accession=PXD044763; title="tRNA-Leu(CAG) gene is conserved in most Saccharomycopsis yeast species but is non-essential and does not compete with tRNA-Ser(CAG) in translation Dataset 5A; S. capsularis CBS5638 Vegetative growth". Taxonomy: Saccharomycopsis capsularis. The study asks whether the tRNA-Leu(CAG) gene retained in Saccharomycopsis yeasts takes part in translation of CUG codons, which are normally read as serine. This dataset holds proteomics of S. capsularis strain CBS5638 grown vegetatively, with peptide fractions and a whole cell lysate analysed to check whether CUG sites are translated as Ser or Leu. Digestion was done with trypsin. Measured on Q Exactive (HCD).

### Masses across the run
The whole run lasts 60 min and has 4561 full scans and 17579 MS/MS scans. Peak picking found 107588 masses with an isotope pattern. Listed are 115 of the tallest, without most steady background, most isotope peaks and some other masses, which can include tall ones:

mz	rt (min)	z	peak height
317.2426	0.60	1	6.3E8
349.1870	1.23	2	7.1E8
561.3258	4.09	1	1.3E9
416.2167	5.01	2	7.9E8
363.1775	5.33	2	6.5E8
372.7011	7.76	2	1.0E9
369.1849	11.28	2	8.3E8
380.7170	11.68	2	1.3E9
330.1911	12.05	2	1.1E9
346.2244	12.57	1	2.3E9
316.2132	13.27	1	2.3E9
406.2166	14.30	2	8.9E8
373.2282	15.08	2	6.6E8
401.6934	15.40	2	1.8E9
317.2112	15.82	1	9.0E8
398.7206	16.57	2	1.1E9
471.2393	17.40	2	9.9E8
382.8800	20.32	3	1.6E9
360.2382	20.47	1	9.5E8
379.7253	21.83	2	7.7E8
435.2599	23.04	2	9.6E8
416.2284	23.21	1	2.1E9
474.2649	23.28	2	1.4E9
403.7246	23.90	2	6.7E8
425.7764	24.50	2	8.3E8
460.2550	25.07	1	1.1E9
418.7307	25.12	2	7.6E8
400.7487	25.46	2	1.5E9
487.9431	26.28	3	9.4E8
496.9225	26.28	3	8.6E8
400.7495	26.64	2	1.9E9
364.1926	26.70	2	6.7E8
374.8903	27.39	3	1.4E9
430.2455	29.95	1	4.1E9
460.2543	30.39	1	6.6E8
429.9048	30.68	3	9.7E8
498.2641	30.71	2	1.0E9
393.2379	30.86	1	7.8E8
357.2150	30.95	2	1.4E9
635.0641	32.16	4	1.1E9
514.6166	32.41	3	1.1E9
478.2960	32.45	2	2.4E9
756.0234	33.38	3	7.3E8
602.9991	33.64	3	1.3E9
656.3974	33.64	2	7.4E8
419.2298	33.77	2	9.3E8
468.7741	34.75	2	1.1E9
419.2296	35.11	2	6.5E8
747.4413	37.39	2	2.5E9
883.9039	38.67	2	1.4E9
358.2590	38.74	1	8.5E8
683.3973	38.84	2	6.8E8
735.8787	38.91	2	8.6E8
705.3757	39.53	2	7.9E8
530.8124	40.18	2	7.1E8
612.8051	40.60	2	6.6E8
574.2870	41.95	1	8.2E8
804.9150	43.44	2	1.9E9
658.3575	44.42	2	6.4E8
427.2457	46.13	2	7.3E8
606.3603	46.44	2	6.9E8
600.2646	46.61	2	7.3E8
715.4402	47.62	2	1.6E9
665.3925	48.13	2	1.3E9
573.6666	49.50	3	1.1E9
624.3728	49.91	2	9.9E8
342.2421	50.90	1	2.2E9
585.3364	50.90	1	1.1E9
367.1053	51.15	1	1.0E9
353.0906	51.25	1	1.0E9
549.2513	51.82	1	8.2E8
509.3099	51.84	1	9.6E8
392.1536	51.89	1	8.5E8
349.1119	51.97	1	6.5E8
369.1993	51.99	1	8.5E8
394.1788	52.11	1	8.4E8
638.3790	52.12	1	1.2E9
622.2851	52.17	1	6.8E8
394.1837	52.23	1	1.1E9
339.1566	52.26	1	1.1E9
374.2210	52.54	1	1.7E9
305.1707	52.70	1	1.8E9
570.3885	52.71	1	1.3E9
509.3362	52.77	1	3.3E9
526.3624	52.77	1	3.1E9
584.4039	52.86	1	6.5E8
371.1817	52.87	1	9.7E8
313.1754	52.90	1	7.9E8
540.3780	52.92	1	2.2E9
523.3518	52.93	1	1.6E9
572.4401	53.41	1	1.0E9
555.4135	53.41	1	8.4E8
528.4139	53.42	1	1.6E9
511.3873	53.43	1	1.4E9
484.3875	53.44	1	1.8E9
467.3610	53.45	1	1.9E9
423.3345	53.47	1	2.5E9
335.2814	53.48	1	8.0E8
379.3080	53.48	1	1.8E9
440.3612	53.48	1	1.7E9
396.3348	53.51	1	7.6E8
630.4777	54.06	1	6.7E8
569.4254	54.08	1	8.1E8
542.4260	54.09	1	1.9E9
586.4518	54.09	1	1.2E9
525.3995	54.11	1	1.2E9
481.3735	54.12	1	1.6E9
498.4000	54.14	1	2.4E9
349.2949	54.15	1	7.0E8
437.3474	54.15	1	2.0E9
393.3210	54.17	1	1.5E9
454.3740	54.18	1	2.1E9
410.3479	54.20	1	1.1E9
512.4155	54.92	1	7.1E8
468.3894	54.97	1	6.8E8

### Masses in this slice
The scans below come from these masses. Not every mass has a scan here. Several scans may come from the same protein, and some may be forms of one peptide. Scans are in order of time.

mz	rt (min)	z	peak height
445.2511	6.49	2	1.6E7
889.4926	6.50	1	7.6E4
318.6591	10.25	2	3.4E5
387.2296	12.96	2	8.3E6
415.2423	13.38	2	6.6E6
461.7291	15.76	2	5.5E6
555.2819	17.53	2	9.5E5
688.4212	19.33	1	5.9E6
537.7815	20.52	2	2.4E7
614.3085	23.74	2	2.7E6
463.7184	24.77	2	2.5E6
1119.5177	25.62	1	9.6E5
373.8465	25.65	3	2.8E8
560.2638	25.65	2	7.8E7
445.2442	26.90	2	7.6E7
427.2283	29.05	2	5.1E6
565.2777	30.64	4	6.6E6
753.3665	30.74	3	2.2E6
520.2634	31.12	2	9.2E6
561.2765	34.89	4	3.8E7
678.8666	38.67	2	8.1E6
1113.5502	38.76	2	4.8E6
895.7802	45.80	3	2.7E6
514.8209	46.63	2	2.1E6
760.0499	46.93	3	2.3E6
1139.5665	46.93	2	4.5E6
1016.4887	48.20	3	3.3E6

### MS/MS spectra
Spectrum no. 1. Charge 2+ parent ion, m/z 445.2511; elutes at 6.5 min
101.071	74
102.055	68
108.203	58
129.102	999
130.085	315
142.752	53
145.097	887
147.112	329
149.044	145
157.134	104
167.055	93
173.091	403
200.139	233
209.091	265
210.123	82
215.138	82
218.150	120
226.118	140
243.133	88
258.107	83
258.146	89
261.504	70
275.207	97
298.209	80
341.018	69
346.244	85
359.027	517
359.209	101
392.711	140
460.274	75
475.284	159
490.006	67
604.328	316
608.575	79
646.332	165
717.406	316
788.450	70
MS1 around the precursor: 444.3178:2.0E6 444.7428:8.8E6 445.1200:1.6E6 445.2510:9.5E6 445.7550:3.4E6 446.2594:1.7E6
Likeliest peptide: TAIEEAKK
Estimated probability: 0.99
Protein: Pyruvate kinase (DASC09_000290, A0AAV5QDD5, Saccharomycopsis crataegensis)
Fragment annotation: 102.055 (imm(E)); 129.102 (y1-H2O); 130.085 (y1-NH3); 145.097 (a2); 147.112 (y1); 173.091 (b2); 200.139 (internal-AK); 215.138 (internal-IE-CO); 243.133 (internal-IE); 275.207 (y2); 346.244 (y3); 359.209 (y6²⁺); 475.284 (y4); 604.328 (y5); 717.406 (y6); 788.450 (y7)

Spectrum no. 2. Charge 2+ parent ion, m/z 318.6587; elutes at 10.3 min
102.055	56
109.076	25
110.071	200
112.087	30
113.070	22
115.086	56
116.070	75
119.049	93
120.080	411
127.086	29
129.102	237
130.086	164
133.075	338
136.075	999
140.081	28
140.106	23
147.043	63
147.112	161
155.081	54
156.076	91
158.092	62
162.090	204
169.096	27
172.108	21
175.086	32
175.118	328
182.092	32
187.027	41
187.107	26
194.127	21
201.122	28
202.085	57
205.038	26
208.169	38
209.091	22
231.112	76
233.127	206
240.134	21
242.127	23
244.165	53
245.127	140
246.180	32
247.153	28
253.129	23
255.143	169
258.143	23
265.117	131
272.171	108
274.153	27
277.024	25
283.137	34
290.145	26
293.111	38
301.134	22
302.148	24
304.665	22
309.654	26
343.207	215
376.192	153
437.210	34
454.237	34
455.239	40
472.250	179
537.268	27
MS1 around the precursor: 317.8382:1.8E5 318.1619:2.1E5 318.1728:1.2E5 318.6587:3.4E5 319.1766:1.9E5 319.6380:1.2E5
Likeliest peptide: no reliable match

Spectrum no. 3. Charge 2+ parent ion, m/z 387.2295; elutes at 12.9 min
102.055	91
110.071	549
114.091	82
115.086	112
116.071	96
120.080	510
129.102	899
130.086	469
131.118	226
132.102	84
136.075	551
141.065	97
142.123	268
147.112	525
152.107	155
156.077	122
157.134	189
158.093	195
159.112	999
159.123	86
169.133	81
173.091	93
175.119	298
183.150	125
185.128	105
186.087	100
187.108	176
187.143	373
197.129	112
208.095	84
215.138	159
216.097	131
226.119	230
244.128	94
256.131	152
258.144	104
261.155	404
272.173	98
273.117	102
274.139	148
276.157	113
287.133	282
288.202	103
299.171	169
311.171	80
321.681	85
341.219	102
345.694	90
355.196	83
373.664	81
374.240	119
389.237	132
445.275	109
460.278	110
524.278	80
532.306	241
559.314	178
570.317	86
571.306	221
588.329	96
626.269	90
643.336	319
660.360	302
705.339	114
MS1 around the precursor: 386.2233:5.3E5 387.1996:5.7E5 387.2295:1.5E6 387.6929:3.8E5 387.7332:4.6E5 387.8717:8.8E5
Likeliest peptide: LTNALNK
Estimated probability: 0.99
Protein: Threonine--tRNA ligase, cytoplasmic (DASC09_049320, A0AAV5QSP4, Saccharomycopsis crataegensis)
Fragment annotation: 129.102 (y1-H2O); 130.086 (y1-NH3); 147.112 (y1); 187.143 (a2); 197.129 (b2-H2O); 215.138 (b2); 244.128 (y2-NH3); 261.155 (y2); 287.133 (internal-TNA); 299.171 (internal-NAL); 311.171 (b3-H2O); 321.681 (y6-H2O²⁺); 374.240 (y3); 445.275 (y4); 559.314 (y5); 643.336 (y6-NH3); 660.360 (y6)

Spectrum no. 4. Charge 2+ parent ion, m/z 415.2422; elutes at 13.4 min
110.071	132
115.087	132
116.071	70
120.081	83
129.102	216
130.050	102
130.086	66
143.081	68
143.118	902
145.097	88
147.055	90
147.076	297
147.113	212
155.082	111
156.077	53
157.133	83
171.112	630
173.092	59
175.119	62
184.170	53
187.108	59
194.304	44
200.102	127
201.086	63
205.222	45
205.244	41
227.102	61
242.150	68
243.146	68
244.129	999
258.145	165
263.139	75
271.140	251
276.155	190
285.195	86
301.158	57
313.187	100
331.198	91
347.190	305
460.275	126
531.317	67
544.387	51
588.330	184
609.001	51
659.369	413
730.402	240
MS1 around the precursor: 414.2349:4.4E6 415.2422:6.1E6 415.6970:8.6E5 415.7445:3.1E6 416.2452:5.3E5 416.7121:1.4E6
Likeliest peptide: VAAGAIAEK
Estimated probability: 0.99
Protein: Chorismate synthase (DASC09_001790, A0AAV5QDU5, Saccharomycopsis crataegensis)
Fragment annotation: 115.087 (internal-AA-CO); 129.102 (y1-H2O); 130.086 (y1-NH3); 143.081 (internal-AA); 143.118 (a2); 147.113 (y1); 171.112 (b2); 173.092 (internal-AE-CO); 200.102 (internal-AAG); 201.086 (internal-AE); 242.150 (b3); 258.145 (y2-H2O); 271.140 (internal-AAGA); 276.155 (y2); 313.187 (internal-AGAI); 347.190 (y3); 460.275 (y4); 531.317 (y5); 588.330 (y6); 659.369 (y7); 730.402 (y8)

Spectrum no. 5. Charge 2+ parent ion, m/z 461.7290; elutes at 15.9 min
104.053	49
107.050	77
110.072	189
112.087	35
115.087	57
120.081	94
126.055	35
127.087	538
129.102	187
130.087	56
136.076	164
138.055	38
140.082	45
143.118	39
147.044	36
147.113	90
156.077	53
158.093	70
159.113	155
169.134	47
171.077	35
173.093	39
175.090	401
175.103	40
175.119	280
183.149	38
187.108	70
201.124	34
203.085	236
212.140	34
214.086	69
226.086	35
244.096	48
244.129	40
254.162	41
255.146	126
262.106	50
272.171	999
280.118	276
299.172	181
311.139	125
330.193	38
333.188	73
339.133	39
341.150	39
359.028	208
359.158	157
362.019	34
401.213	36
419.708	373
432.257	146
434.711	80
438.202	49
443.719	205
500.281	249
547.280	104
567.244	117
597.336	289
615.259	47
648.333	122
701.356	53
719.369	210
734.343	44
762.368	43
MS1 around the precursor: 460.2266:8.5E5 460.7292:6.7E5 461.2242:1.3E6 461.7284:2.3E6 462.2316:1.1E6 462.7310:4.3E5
Likeliest peptide: AMATDVTGR isolated at M+1
Estimated probability: 0.99
Protein: Metalloaminopeptidase (DASC09_004110, A0AAV5QEL0, Saccharomycopsis crataegensis)
Fragment annotation: 104.053 (imm(M)); 112.087 (imm(R-NH3)); 158.093 (y1-NH3); 175.090 (a2); 175.119 (y1); 203.085 (b2); 333.188 (y3); 432.257 (y4); 547.280 (y5); 648.333 (y6); 701.356 (y7-H2O); 719.369 (y7)

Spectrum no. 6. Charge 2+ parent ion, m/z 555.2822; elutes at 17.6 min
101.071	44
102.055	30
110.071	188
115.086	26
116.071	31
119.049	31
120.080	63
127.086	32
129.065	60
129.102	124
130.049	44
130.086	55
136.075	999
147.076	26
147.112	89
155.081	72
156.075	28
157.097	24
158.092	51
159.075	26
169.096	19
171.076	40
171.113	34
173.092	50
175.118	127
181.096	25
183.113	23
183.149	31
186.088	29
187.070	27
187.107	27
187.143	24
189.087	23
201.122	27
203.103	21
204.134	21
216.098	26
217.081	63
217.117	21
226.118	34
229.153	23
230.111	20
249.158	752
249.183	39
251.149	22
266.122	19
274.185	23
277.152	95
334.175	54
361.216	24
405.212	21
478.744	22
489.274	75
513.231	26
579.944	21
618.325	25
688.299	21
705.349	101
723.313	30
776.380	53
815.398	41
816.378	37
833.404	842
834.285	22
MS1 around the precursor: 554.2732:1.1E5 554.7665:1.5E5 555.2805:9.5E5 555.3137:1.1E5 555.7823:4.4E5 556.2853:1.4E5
Likeliest peptide: YIGASEQSVR
Estimated probability: 0.99
Protein: Peroxisomal ATPase PEX1 (DASC09_043630, A0AAV5QQ47, Saccharomycopsis crataegensis)
Fragment annotation: 101.071 (imm(Q)); 102.055 (imm(E)); 129.065 (internal-GA); 136.075 (imm(Y)); 158.092 (y1-NH3); 159.075 (internal-AS); 169.096 (internal-SV-H2O); 171.113 (internal-IG); 175.118 (y1); 187.107 (internal-SV); 189.087 (internal-SE-CO); 216.098 (internal-QS); 217.081 (internal-SE); 249.158 (a2); 274.185 (y2); 277.152 (b2); 334.175 (b3); 361.216 (y3); 405.212 (b4); 489.274 (y4); 705.349 (y6); 776.380 (y7); 815.398 (y8-H2O); 816.378 (y8-NH3); 833.404 (y8)

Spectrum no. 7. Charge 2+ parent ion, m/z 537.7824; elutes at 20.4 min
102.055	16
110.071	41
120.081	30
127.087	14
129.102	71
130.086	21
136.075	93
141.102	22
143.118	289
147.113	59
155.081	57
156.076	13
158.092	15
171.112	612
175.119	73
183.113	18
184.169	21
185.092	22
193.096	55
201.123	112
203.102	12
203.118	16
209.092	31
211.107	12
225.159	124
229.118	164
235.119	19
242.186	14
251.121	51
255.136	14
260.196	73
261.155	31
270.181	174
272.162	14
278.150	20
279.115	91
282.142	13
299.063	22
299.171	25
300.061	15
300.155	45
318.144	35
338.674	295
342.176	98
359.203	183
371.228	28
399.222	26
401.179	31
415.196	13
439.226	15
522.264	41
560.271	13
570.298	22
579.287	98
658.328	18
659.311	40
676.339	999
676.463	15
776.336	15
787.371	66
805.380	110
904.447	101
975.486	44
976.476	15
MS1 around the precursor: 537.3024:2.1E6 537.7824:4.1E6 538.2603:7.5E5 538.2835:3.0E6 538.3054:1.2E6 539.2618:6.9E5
Likeliest peptide: VAVEPGYPSR
Estimated probability: 0.99
Protein: L-iditol 2-dehydrogenase (DASC09_026780, A0AAV5QMF9, Saccharomycopsis crataegensis)
Fragment annotation: 102.055 (imm(E)); 127.087 (internal-PG-CO); 136.075 (imm(Y)); 143.118 (a2); 155.081 (internal-PG); 158.092 (y1-NH3); 171.112 (b2); 175.119 (y1); 185.092 (internal-PS); 201.123 (internal-VE-CO); 211.107 (internal-VE-H2O); 229.118 (internal-VE); 242.186 (a3); 270.181 (b3); 282.142 (internal-AVE-H2O); 300.155 (internal-AVE); 318.144 (internal-PGY); 338.674 (y6²⁺); 342.176 (y3-NH3); 359.203 (y3); 371.228 (a4); 399.222 (b4); 415.196 (internal-PGYP); 522.264 (y4); 579.287 (y5); 658.328 (y6-H2O); 659.311 (y6-NH3); 676.339 (y6); 787.371 (y7-H2O); 805.380 (y7); 904.447 (y8); 975.486 (y9)

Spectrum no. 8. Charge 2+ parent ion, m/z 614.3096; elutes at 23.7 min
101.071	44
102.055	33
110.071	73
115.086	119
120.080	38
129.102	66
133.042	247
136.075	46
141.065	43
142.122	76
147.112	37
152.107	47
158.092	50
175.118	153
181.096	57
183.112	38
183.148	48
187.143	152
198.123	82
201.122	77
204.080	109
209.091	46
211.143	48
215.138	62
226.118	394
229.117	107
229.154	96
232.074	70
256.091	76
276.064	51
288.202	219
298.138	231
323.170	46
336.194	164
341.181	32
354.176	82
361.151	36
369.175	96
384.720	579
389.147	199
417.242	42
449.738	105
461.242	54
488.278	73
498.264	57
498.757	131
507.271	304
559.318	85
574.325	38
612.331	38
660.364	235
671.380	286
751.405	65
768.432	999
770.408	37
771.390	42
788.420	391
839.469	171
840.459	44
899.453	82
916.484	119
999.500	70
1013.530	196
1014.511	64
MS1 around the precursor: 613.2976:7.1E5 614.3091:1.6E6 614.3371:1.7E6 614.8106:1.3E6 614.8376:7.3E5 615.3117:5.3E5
Likeliest peptide: LDC[Carbamidomethyl]APPLTNAR
Estimated probability: 0.99
Protein: Lysine--tRNA ligase (DASC09_045030, A0AAV5QQV0, Saccharomycopsis crataegensis)
Fragment annotation: 133.042 (imm(C(cam))); 158.092 (y1-NH3); 175.118 (y1); 201.122 (a2); 229.117 (b2); 336.194 (y6²⁺); 361.151 (a3); 384.720 (y7²⁺); 389.147 (b3); 461.242 (y4); 574.325 (y5); 671.380 (y6); 751.405 (y7-NH3); 768.432 (y7); 839.469 (y8); 999.500 (y9)

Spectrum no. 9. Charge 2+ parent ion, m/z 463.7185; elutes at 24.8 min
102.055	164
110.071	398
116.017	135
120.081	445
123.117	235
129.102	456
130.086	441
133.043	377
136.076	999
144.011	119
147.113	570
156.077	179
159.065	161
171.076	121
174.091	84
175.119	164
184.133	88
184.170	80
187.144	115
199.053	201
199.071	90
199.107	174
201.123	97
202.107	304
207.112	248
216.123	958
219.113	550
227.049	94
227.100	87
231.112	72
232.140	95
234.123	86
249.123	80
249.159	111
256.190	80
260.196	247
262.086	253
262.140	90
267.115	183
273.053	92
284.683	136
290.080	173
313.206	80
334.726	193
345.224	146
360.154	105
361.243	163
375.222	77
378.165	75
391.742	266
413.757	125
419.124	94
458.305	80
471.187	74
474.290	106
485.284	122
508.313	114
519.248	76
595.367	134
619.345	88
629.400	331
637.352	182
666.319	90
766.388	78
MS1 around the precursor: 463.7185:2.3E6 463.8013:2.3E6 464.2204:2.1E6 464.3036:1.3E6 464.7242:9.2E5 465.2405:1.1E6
Likeliest peptide: C[Carbamidomethyl]EEFTLK
Estimated probability: 0.99
Protein: Fatty acid synthase subunit alpha (DASC09_027220, A0AAV5QKT0, Saccharomycopsis crataegensis)
Fragment annotation: 102.055 (imm(E)); 120.081 (imm(F)); 129.102 (y1-H2O); 130.086 (y1-NH3); 133.043 (a1); 147.113 (y1); 260.196 (y2); 262.086 (a2); 290.080 (b2); 360.154 (internal-EFT-H2O); 361.243 (y3); 378.165 (internal-EFT); 419.124 (b3); 508.313 (y4); 619.345 (y5-H2O); 637.352 (y5); 766.388 (y6)

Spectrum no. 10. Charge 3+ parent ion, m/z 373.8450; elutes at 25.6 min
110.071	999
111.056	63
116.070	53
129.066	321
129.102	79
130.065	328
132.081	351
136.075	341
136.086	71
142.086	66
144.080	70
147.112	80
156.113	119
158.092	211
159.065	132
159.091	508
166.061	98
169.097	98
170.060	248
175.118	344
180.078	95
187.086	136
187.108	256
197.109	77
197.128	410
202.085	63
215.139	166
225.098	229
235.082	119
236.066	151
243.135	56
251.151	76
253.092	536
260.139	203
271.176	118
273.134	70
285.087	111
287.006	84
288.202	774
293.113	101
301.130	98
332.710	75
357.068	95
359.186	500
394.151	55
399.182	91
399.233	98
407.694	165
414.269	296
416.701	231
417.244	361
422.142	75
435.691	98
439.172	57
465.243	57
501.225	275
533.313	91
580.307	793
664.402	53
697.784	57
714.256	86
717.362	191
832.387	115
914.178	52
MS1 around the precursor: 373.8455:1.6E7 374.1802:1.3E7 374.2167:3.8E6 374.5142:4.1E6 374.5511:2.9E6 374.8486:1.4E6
Likeliest peptide: TWDHYELR
Estimated probability: 0.99
Protein: Small ribosomal subunit protein uS10 (DASC09_022180, A0AAV5QJ76, Saccharomycopsis crataegensis)
Fragment annotation: 110.071 (imm(H)); 136.075 (imm(Y)); 158.092 (y1-NH3); 159.091 (imm(W)); 175.118 (y1); 215.139 (internal-EL-CO); 225.098 (internal-DH-CO); 243.135 (internal-EL); 253.092 (internal-DH); 260.139 (a2); 271.176 (y2-NH3); 273.134 (internal-HY-CO); 288.202 (y2); 293.113 (internal-YE); 301.130 (internal-HY); 359.186 (y5²⁺); 399.233 (y3-H2O); 407.694 (y6-H2O²⁺); 416.701 (y6²⁺); 417.244 (y3); 439.172 (internal-WDH); 501.225 (y7-NH3²⁺); 580.307 (y4); 717.362 (y5); 832.387 (y6)

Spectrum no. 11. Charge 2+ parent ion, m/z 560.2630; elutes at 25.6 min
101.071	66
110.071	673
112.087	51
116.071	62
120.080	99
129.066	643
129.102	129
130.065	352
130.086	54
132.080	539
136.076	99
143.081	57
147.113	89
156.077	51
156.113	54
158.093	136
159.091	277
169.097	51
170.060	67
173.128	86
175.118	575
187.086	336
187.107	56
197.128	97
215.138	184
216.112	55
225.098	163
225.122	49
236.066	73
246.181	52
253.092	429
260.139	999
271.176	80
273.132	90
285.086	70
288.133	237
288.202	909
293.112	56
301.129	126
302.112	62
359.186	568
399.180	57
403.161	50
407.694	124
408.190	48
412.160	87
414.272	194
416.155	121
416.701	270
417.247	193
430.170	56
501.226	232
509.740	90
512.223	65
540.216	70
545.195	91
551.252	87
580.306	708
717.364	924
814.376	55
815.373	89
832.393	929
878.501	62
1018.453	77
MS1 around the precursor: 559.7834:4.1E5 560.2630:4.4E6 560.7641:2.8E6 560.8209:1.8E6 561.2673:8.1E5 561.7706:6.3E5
The same neutral mass as scan 10, at another charge and at about the same time. Recurring here: scan 10's y1, y2, y3, y4, y5, y5²⁺, y6 and y6²⁺.
Likeliest peptide: TWDHYELR
Estimated probability: 0.99
Protein: Small ribosomal subunit protein uS10 (DASC09_022180, A0AAV5QJ76, Saccharomycopsis crataegensis)
Fragment annotation: 110.071 (imm(H)); 112.087 (imm(R-NH3)); 136.076 (imm(Y)); 158.093 (y1-NH3); 159.091 (imm(W)); 175.118 (y1); 225.098 (internal-DH-CO); 253.092 (internal-DH); 260.139 (a2); 271.176 (y2-NH3); 273.132 (internal-HY-CO); 288.133 (b2); 288.202 (y2); 293.112 (internal-YE); 301.129 (internal-HY); 302.112 (internal-WD); 359.186 (y5²⁺); 403.161 (b3); 407.694 (y6-H2O²⁺); 408.190 (y6-NH3²⁺); 412.160 (internal-HYE-H2O); 416.155 (internal-DHY); 416.701 (y6²⁺); 417.247 (y3); 430.170 (internal-HYE); 501.226 (y7-NH3²⁺); 509.740 (y7²⁺); 512.223 (a4); 540.216 (b4); 545.195 (internal-DHYE); 551.252 (parent-H2O²⁺); 580.306 (y4); 717.364 (y5); 814.376 (y6-H2O); 815.373 (y6-NH3); 832.393 (y6)

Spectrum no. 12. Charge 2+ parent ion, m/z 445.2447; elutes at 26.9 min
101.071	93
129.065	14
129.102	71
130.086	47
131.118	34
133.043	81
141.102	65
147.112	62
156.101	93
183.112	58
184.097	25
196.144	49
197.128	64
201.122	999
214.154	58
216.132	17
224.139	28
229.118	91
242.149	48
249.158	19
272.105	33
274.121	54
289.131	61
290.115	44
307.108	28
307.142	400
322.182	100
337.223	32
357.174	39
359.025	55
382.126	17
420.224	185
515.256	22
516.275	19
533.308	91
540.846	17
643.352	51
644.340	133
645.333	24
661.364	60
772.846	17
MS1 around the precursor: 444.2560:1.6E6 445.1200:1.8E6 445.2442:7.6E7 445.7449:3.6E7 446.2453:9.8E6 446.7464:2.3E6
Likeliest peptide: DIQIIC[Carbamidomethyl]K
Estimated probability: 0.99
Protein: Pyruvate kinase (DASC09_000290, A0AAV5QDD5, Saccharomycopsis crataegensis)
Fragment annotation: 101.071 (imm(Q)); 129.102 (y1-H2O); 130.086 (y1-NH3); 133.043 (imm(C(cam))); 147.112 (y1); 201.122 (a2); 214.154 (internal-IQ-CO); 229.118 (b2); 242.149 (internal-IQ); 274.121 (internal-IC[Carbamidomethyl]); 289.131 (y2-H2O); 290.115 (y2-NH3); 307.142 (y2); 357.174 (b3); 420.224 (y3); 516.275 (y4-NH3); 533.308 (y4); 644.340 (y5-NH3); 661.364 (y5)

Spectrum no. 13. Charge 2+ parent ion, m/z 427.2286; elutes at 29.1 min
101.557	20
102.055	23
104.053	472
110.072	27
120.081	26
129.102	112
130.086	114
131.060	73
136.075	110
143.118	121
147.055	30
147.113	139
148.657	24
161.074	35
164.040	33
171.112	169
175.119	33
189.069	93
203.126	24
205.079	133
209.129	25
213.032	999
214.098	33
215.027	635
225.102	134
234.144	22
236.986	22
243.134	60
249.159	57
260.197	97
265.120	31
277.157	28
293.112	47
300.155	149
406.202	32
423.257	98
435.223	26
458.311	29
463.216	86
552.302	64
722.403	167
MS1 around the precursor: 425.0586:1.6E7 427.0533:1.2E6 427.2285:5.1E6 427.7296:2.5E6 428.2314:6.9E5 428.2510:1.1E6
Likeliest peptide: MGLEYIK
Estimated probability: 0.95
Protein: Glycogen [starch] synthase (DASC09_047170, A0AAV5QR77, Saccharomycopsis crataegensis)
Fragment annotation: 102.055 (imm(E)); 104.053 (imm(M)); 129.102 (y1-H2O); 130.086 (y1-NH3); 136.075 (imm(Y)); 147.113 (y1); 161.074 (a2); 189.069 (b2); 260.197 (y2); 300.155 (internal-GLE); 423.257 (y3); 463.216 (internal-GLEY); 552.302 (y4); 722.403 (y6)

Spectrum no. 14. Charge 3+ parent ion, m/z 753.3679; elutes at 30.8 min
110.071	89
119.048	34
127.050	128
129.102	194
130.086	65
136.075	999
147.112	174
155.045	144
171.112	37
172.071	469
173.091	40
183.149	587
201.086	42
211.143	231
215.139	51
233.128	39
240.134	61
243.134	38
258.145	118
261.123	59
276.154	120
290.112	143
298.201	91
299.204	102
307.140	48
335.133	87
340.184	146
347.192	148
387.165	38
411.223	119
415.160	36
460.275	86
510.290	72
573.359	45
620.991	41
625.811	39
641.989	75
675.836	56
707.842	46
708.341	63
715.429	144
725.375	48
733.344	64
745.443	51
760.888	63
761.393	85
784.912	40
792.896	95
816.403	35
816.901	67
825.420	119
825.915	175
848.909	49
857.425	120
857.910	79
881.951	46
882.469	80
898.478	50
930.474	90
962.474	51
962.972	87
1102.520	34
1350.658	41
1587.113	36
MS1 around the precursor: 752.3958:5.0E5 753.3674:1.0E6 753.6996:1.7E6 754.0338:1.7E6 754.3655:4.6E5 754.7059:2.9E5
Likeliest peptide: GNYPIEAVTM[Oxidation]M[Oxidation]HHTALLAEK
Estimated probability: 0.99
Protein: Pyruvate kinase (DASC09_000290, A0AAV5QDD5, Saccharomycopsis crataegensis)
Fragment annotation: 110.071 (imm(H)); 129.102 (y1-H2O); 130.086 (y1-NH3); 136.075 (imm(Y)); 147.112 (y1); 155.045 (b2-NH3); 171.112 (internal-AV); 172.071 (b2); 173.091 (internal-TA); 183.149 (internal-PI-CO); 201.086 (internal-EA); 211.143 (internal-PI); 215.139 (internal-IE-CO); 233.128 (internal-YP-CO); 243.134 (internal-IE); 258.145 (y2-H2O); 261.123 (internal-YP); 276.154 (y2); 307.140 (a3); 335.133 (b3); 340.184 (internal-PIE); 347.192 (y3); 411.223 (internal-PIEA); 415.160 (b4-NH3); 460.275 (y4); 510.290 (internal-PIEAV); 573.359 (y5); 641.989 (y17³⁺); 707.842 (y12²⁺); 708.341 (y12²⁺ iso1); 745.443 (y7); 792.896 (y14²⁺); 848.909 (y15-NH3²⁺)

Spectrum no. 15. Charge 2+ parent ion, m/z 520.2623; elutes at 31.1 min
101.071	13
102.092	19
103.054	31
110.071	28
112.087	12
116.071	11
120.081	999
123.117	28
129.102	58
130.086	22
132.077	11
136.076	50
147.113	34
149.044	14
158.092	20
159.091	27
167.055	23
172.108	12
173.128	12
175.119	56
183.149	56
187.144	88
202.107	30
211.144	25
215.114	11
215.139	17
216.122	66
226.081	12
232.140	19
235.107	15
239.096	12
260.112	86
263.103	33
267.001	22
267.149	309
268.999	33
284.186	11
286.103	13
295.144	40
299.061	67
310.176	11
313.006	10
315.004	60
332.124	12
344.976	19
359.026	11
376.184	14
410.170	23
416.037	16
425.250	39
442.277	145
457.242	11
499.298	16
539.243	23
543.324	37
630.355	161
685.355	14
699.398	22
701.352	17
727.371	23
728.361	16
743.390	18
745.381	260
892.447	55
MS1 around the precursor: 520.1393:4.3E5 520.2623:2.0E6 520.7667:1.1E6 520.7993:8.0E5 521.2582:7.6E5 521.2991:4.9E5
Likeliest peptide: FFDSTPIGR
Estimated probability: 0.99
Protein: Bile acid-transporting ATPase (DASC09_014720, A0AAV5QHP5, Saccharomycopsis crataegensis)
Fragment annotation: 112.087 (imm(R-NH3)); 120.081 (imm(F)); 158.092 (y1-NH3); 175.119 (y1); 183.149 (internal-PI-CO); 211.144 (internal-PI); 215.114 (y2-NH3); 232.140 (y2); 235.107 (internal-FD-CO); 263.103 (internal-FD); 267.149 (a2); 295.144 (b2); 410.170 (b3); 425.250 (y4-NH3); 442.277 (y4); 543.324 (y5); 630.355 (y6); 727.371 (y7-H2O); 728.361 (y7-NH3); 745.381 (y7); 892.447 (y8)

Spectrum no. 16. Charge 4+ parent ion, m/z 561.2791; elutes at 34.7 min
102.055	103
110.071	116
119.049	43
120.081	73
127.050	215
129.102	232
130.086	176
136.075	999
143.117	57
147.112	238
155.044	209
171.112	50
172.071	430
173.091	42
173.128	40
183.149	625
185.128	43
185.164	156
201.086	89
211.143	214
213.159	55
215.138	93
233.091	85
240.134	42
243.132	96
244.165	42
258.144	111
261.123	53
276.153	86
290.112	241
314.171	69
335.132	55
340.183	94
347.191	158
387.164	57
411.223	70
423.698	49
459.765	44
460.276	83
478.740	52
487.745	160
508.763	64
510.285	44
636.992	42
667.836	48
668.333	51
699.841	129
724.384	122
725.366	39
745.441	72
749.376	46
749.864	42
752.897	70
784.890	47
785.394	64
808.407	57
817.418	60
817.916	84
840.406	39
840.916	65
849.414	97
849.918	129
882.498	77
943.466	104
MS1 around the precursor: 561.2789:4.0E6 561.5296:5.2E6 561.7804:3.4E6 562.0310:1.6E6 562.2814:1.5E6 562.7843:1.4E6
Relative to scan 14, this peptide measures about 15.99 Da lighter. Recurring here: that scan's b2, b3, y1, y2, y3, y4 and y7. Moved by the same mass, divided by the ion's charge: scan 14's y12²⁺ to 699.841, y14²⁺ to 784.890.
Likeliest peptide: GNYPIEAVTMM[Oxidation]HHTALLAEK
Estimated probability: 0.50
Other possibilities: GNYPIEAVTM[Oxidation]MHHTALLAEK (0.45)
Protein: Pyruvate kinase (DASC09_000290, A0AAV5QDD5, Saccharomycopsis crataegensis)
Fragment annotation, taking the likeliest candidate: 102.055 (imm(E)); 110.071 (imm(H)); 129.102 (y1-H2O); 130.086 (y1-NH3); 136.075 (imm(Y)); 143.117 (internal-AV-CO); 147.112 (y1); 155.044 (b2-NH3); 171.112 (internal-AV); 172.071 (b2); 173.091 (internal-TA); 183.149 (internal-PI-CO); 185.128 (internal-AL); 201.086 (internal-EA); 211.143 (internal-PI); 215.138 (internal-IE-CO); 243.132 (internal-IE); 258.144 (y2-H2O); 261.123 (internal-YP); 276.153 (y2); 314.171 (internal-IEA); 335.132 (b3); 340.183 (internal-PIE); 347.191 (y3); 411.223 (internal-PIEA); 460.276 (y4); 510.285 (y9²⁺); 699.841 (y12²⁺); 745.441 (y7); 749.376 (y13²⁺); 752.897 (y14-CH4SO²⁺); 784.890 (y14²⁺); 785.394 (y14²⁺ iso1); 817.418 (y15-CH4SO²⁺); 817.916 (y15-CH4SO²⁺ iso1); 840.406 (y15-H2O²⁺); 840.916 (y15-NH3²⁺); 849.414 (y15²⁺); 849.918 (y15²⁺ iso1); 882.498 (y8)

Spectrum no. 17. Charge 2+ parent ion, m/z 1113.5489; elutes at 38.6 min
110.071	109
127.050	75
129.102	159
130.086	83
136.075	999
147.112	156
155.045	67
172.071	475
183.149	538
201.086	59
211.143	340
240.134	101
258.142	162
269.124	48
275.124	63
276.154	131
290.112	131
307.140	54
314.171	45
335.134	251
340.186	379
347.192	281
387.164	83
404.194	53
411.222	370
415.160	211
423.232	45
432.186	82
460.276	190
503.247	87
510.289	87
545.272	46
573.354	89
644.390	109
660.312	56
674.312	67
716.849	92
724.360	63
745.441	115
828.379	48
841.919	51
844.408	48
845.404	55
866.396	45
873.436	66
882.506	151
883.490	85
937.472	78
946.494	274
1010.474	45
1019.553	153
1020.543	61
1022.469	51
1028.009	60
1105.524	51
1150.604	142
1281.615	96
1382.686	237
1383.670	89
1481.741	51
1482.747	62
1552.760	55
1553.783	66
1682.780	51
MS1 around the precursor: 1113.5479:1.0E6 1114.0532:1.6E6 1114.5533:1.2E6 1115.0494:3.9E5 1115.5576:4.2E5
Relative to scan 14, the neutral mass is about 32.00 Da lighter. The peaks in common include that scan's b2, b3, y1, y2, y3, y4, y5 and y7.
Likeliest peptide: GNYPIEAVTMMHHTALLAEK
Estimated probability: 0.99
Protein: Pyruvate kinase (DASC09_000290, A0AAV5QDD5, Saccharomycopsis crataegensis)
Fragment annotation: 110.071 (imm(H)); 129.102 (y1-H2O); 130.086 (y1-NH3); 136.075 (imm(Y)); 147.112 (y1); 155.045 (b2-NH3); 172.071 (b2); 183.149 (internal-PI-CO); 201.086 (internal-EA); 211.143 (internal-PI); 258.142 (y2-H2O); 275.124 (internal-HH); 276.154 (y2); 307.140 (a3); 314.171 (internal-IEA); 335.134 (b3); 340.186 (internal-PIE); 347.192 (y3); 404.194 (a4); 411.222 (internal-PIEA); 415.160 (b4-NH3); 423.232 (internal-HTAL); 432.186 (b4); 460.276 (y4); 503.247 (internal-YPIE); 510.289 (internal-PIEAV); 545.272 (b5); 573.354 (y5); 644.390 (y6); 674.312 (b6); 745.441 (y7); 844.408 (b8); 882.506 (y8); 937.472 (y17-H2O²⁺); 946.494 (y17²⁺); 1019.553 (y9); 1028.009 (y18²⁺); 1150.604 (y10); 1382.686 (y12); 1481.741 (y13); 1482.747 (y13 iso1)

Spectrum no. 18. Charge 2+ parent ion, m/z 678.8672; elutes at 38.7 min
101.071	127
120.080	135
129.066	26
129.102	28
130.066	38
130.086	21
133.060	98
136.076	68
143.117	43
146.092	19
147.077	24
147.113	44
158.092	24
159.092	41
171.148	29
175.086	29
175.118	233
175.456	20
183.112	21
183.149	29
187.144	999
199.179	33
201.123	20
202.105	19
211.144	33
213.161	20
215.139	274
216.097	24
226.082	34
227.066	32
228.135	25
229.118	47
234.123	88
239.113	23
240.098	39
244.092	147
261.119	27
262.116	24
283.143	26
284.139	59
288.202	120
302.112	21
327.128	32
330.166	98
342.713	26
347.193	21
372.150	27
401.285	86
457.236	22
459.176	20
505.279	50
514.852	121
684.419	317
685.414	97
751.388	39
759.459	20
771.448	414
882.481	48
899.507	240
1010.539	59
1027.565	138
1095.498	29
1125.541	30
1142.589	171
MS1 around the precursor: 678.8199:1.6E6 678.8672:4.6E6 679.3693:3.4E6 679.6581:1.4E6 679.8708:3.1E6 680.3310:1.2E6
Likeliest peptide: TIDQQSPWLLR
Estimated probability: 0.99
Protein: DNA-directed RNA polymerase subunit (DASC09_023300, A0AAV5QJ78, Saccharomycopsis crataegensis)
Fragment annotation: 101.071 (imm(Q)); 158.092 (y1-NH3); 159.092 (imm(W)); 175.118 (y1); 187.144 (a2); 201.123 (internal-ID-CO); 215.139 (b2); 216.097 (internal-QS); 229.118 (internal-ID); 244.092 (internal-DQ); 284.139 (internal-PW); 288.202 (y2); 330.166 (b3); 342.713 (y5²⁺); 372.150 (internal-DQQ); 401.285 (y3); 505.279 (y8-H2O²⁺); 684.419 (y5); 771.448 (y6); 882.481 (y7-NH3); 899.507 (y7); 1010.539 (y8-NH3); 1027.565 (y8); 1142.589 (y9)

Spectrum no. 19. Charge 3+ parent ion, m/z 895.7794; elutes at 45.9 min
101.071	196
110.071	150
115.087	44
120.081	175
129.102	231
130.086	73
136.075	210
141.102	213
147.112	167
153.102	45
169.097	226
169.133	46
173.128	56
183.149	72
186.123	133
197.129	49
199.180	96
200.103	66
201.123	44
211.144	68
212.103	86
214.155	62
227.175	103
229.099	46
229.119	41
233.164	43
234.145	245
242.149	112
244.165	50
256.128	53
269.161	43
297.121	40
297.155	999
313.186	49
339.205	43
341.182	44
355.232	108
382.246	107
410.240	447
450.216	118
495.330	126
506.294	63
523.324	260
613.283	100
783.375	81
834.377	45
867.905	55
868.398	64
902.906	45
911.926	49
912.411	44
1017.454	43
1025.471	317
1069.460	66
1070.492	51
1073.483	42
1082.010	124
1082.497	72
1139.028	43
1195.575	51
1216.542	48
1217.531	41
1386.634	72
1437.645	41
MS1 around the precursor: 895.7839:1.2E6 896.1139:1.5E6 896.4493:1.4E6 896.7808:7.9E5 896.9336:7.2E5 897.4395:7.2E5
Likeliest peptide: PAQLLLPMSPNHGLFGNDGLYSESK
Estimated probability: 0.99
Protein: Fatty acid synthase subunit alpha (DASC09_027220, A0AAV5QKT0, Saccharomycopsis crataegensis)
Fragment annotation: 101.071 (imm(Q)); 110.071 (imm(H)); 120.081 (imm(F)); 129.102 (y1-H2O); 130.086 (y1-NH3); 136.075 (imm(Y)); 141.102 (a2); 147.112 (y1); 169.097 (b2); 183.149 (internal-LP-CO); 199.180 (internal-LL-CO); 200.103 (internal-AQ); 211.144 (internal-LP); 212.103 (internal-PN); 214.155 (internal-QL-CO); 227.175 (internal-LL); 229.099 (internal-PM); 234.145 (y2); 242.149 (internal-QL); 269.161 (a3); 297.155 (b3); 313.186 (internal-AQL); 355.232 (internal-QLL); 382.246 (a4); 410.240 (b4); 450.216 (y4); 495.330 (a5); 506.294 (b5-NH3); 523.324 (b5); 613.283 (y5); 783.375 (y7); 867.905 (y16²⁺); 902.906 (y17-NH3²⁺); 1025.471 (y19²⁺); 1073.483 (y20-NH3²⁺); 1082.010 (y20²⁺); 1216.542 (y11); 1386.634 (y13)

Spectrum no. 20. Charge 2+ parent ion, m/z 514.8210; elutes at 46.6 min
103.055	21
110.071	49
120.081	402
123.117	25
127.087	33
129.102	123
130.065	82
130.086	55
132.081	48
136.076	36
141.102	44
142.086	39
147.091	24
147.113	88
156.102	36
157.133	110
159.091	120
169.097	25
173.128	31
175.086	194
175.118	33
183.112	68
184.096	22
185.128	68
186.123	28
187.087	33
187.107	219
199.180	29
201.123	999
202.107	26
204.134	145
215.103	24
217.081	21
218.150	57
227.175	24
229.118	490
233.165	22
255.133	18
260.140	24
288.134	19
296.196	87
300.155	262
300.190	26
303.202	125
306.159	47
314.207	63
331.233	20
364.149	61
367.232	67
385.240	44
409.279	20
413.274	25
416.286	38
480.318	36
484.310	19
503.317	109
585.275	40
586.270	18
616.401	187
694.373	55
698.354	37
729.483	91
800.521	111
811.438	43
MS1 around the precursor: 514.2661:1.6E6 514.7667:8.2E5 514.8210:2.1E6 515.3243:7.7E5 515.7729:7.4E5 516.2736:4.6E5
Likeliest peptide: not identified

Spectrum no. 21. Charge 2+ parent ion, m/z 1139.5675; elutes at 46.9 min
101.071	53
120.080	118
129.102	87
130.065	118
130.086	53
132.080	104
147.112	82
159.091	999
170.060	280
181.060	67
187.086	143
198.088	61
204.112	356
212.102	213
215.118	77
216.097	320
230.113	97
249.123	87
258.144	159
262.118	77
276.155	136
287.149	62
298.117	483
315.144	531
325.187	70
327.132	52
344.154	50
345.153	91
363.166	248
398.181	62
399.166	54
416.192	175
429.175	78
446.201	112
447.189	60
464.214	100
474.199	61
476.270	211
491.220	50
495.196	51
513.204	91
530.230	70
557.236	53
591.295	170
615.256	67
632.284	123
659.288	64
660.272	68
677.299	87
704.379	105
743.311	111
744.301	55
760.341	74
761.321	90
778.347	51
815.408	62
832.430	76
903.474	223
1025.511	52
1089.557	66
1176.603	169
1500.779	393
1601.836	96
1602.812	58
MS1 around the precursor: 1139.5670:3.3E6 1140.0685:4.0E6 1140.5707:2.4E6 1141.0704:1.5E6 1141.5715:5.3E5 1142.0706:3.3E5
Likeliest peptide: WQTTFNPNLSSVAQLDSIEK
Estimated probability: 0.99
Protein: Small ribosomal subunit protein uS4m (DASC09_061050, A0AAV5QWC8, Saccharomycopsis crataegensis)
Fragment annotation: 101.071 (imm(Q)); 120.080 (imm(F)); 129.102 (y1-H2O); 130.086 (y1-NH3); 147.112 (y1); 159.091 (imm(W)); 212.102 (internal-NP); 230.113 (internal-QT); 249.123 (internal-TF); 258.144 (y2-H2O); 262.118 (internal-FN); 276.155 (y2); 287.149 (a2); 298.117 (b2-NH3); 315.144 (b2); 325.187 (internal-PNL); 345.153 (internal-TFN-H2O); 363.166 (internal-TFN); 398.181 (b3-H2O); 399.166 (b3-NH3); 416.192 (b3); 464.214 (internal-TTFN); 476.270 (y4); 591.295 (y5); 704.379 (y6); 760.341 (b6-H2O); 761.321 (b6-NH3); 778.347 (b6); 815.408 (y7-NH3); 832.430 (y7); 903.474 (y8); 1176.603 (y11); 1500.779 (y14)

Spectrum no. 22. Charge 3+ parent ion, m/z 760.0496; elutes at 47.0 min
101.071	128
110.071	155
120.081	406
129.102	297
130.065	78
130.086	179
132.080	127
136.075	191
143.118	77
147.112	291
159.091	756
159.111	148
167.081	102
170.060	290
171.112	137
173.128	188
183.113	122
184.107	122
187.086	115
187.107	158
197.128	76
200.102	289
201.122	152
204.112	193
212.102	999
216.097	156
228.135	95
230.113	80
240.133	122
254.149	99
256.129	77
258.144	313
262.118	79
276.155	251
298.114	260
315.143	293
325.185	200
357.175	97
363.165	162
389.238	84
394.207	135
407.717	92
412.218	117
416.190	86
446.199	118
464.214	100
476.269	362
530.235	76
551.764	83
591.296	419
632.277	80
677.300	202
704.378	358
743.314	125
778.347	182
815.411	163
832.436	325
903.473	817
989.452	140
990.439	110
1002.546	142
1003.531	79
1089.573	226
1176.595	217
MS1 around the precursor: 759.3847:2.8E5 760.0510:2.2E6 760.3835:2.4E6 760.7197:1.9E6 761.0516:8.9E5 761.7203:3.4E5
The same neutral mass as scan 21, in a different charge state and at about the same time. Shared peaks include that scan's y1, y2, y4, y5, y6, y7, y8 and y11.
Likeliest peptide: WQTTFNPNLSSVAQLDSIEK
Estimated probability: 0.99
Protein: Small ribosomal subunit protein uS4m (DASC09_061050, A0AAV5QWC8, Saccharomycopsis crataegensis)
Fragment annotation: 101.071 (imm(Q)); 120.081 (imm(F)); 129.102 (y1-H2O); 130.065 (y2-NH3²⁺); 130.086 (y1-NH3); 143.118 (internal-VA-CO); 147.112 (y1); 159.091 (imm(W)); 159.111 (internal-SV-CO); 171.112 (internal-VA); 173.128 (internal-LS-CO); 183.113 (internal-LS-H2O); 184.107 (internal-NP-CO); 187.107 (internal-SV); 200.102 (internal-AQ); 201.122 (internal-LS); 212.102 (internal-NP); 228.135 (internal-NL); 230.113 (internal-QT); 258.144 (y2-H2O); 262.118 (internal-FN); 276.155 (y2); 298.114 (b2-NH3); 315.143 (b2); 325.185 (internal-PNL); 357.175 (internal-QLD); 363.165 (internal-TFN); 389.238 (y3); 407.717 (y7-H2O²⁺); 412.218 (internal-PNLS); 416.190 (b3); 464.214 (internal-TTFN); 476.269 (y4); 591.296 (y5); 704.378 (y6); 778.347 (b6); 815.411 (y7-NH3); 832.436 (y7); 903.473 (y8); 1002.546 (y9); 1089.573 (y10); 1176.595 (y11)

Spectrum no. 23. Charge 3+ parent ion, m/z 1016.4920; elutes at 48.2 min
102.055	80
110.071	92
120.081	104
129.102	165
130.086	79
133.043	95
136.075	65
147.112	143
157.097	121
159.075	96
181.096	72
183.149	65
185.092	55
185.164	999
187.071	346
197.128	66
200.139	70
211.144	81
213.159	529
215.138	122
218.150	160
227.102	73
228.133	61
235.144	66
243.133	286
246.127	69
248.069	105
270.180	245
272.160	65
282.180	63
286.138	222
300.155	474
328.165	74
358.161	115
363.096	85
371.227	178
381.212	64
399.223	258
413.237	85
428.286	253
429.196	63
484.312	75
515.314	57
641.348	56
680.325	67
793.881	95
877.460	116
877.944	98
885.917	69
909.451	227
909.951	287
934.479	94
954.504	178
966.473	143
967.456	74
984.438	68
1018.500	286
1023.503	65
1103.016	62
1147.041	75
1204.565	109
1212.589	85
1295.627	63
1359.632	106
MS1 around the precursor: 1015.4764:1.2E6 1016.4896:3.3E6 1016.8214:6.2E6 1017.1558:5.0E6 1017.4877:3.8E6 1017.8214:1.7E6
Likeliest peptide: LVGELEDSC[Carbamidomethyl]INPTFIFGHPQMM[Oxidation]SPLAK
Estimated probability: 0.50
Other possibilities: LVGELEDSC[Carbamidomethyl]INPTFIFGHPQM[Oxidation]MSPLAK (0.50)
Protein: Lysine--tRNA ligase (DASC09_045030, A0AAV5QQV0, Saccharomycopsis crataegensis)
Fragment annotation, taking the likeliest candidate: 102.055 (imm(E)); 110.071 (imm(H)); 120.081 (imm(F)); 129.102 (y1-H2O); 130.086 (y1-NH3); 133.043 (imm(C(cam))); 147.112 (y1); 157.097 (internal-VG); 159.075 (internal-GE-CO); 183.149 (internal-PL-CO); 185.092 (internal-SP); 185.164 (a2); 187.071 (internal-GE); 200.139 (y2-H2O); 211.144 (internal-PL); 213.159 (b2); 215.138 (internal-EL-CO); 218.150 (y2); 228.133 (internal-IN); 243.133 (internal-EL); 248.069 (internal-SC[Carbamidomethyl]); 270.180 (b3); 282.180 (internal-PLA); 286.138 (internal-VGE); 300.155 (internal-GEL); 358.161 (internal-LED); 363.096 (internal-DSC[Carbamidomethyl]); 371.227 (a4); 381.212 (b4-H2O); 399.223 (b4); 428.286 (y4); 429.196 (internal-GELE); 515.314 (y5); 641.348 (b6); 680.325 (y12²⁺); 909.451 (y16²⁺); 909.951 (y16²⁺ iso1); 934.479 (y17-CH4SO²⁺); 954.504 (y9-CH4SO); 966.473 (y17²⁺); 1018.500 (y9); 1103.016 (y19²⁺); 1212.589 (y11); 1359.632 (y12)

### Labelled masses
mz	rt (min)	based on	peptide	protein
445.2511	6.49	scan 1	TAIEEAKK	Pyruvate kinase (A0AAV5QDD5)
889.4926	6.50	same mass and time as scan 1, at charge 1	TAIEEAKK	Pyruvate kinase (A0AAV5QDD5)
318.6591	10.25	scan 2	unknown	-
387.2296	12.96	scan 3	LTNALNK	Threonine--tRNA ligase, cytoplasmic (A0AAV5QSP4)
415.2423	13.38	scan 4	VAAGAIAEK	Chorismate synthase (A0AAV5QDU5)
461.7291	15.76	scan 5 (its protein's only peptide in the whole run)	AMATDVTGR isolated at M+1	Metalloaminopeptidase (A0AAV5QEL0) (rests on one peptide)
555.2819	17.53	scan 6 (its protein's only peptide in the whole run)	YIGASEQSVR	Peroxisomal ATPase PEX1 (A0AAV5QQ47) (rests on one peptide)
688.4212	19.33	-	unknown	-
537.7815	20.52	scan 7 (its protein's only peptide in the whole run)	VAVEPGYPSR	L-iditol 2-dehydrogenase (A0AAV5QMF9) (rests on one peptide)
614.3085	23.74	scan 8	LDC[Carbamidomethyl]APPLTNAR	Lysine--tRNA ligase (A0AAV5QQV0)
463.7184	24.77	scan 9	C[Carbamidomethyl]EEFTLK	Fatty acid synthase subunit alpha (A0AAV5QKT0)
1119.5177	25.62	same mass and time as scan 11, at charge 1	TWDHYELR	Small ribosomal subunit protein uS10 (A0AAV5QJ76)
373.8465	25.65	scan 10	TWDHYELR	Small ribosomal subunit protein uS10 (A0AAV5QJ76)
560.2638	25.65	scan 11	TWDHYELR	Small ribosomal subunit protein uS10 (A0AAV5QJ76)
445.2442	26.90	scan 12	DIQIIC[Carbamidomethyl]K	Pyruvate kinase (A0AAV5QDD5)
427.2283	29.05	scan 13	MGLEYIK	Glycogen [starch] synthase (A0AAV5QR77)
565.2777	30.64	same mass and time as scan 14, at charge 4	GNYPIEAVTM[Oxidation]M[Oxidation]HHTALLAEK	Pyruvate kinase (A0AAV5QDD5)
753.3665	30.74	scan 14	GNYPIEAVTM[Oxidation]M[Oxidation]HHTALLAEK	Pyruvate kinase (A0AAV5QDD5)
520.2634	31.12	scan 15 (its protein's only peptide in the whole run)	FFDSTPIGR	Bile acid-transporting ATPase (A0AAV5QHP5) (rests on one peptide)
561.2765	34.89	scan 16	GNYPIEAVTMM[Oxidation]HHTALLAEK (site uncertain)	Pyruvate kinase (A0AAV5QDD5)
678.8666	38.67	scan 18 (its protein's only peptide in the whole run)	TIDQQSPWLLR	DNA-directed RNA polymerase subunit (A0AAV5QJ78) (rests on one peptide)
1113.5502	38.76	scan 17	GNYPIEAVTMMHHTALLAEK	Pyruvate kinase (A0AAV5QDD5)
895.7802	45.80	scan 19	PAQLLLPMSPNHGLFGNDGLYSESK	Fatty acid synthase subunit alpha (A0AAV5QKT0)
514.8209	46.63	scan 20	unknown	-
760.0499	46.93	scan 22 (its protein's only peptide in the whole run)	WQTTFNPNLSSVAQLDSIEK	Small ribosomal subunit protein uS4m (A0AAV5QWC8) (rests on one peptide)
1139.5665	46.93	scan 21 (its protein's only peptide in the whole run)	WQTTFNPNLSSVAQLDSIEK	Small ribosomal subunit protein uS4m (A0AAV5QWC8) (rests on one peptide)
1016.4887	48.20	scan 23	LVGELEDSC[Carbamidomethyl]INPTFIFGHPQMM[Oxidation]SPLAK (site uncertain)	Lysine--tRNA ligase (A0AAV5QQV0)

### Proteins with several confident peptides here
- Scans 1, 12, 14, 16 and 17: 3 peptides of Pyruvate kinase (DASC09_000290, A0AAV5QDD5, Saccharomycopsis crataegensis). These scans cover residues 239-245, 343-362 and 467-474 of its 505 residues.
- Scans 8 and 23: 2 peptides of Lysine--tRNA ligase (DASC09_045030, A0AAV5QQV0, Saccharomycopsis crataegensis). These scans cover residues 430-440 and 445-471 of its 581 residues.
- Scans 9 and 19: 2 peptides of Fatty acid synthase subunit alpha (DASC09_027220, A0AAV5QKT0, Saccharomycopsis crataegensis). These scans cover residues 954-978 and 1052-1058 of its 1995 residues.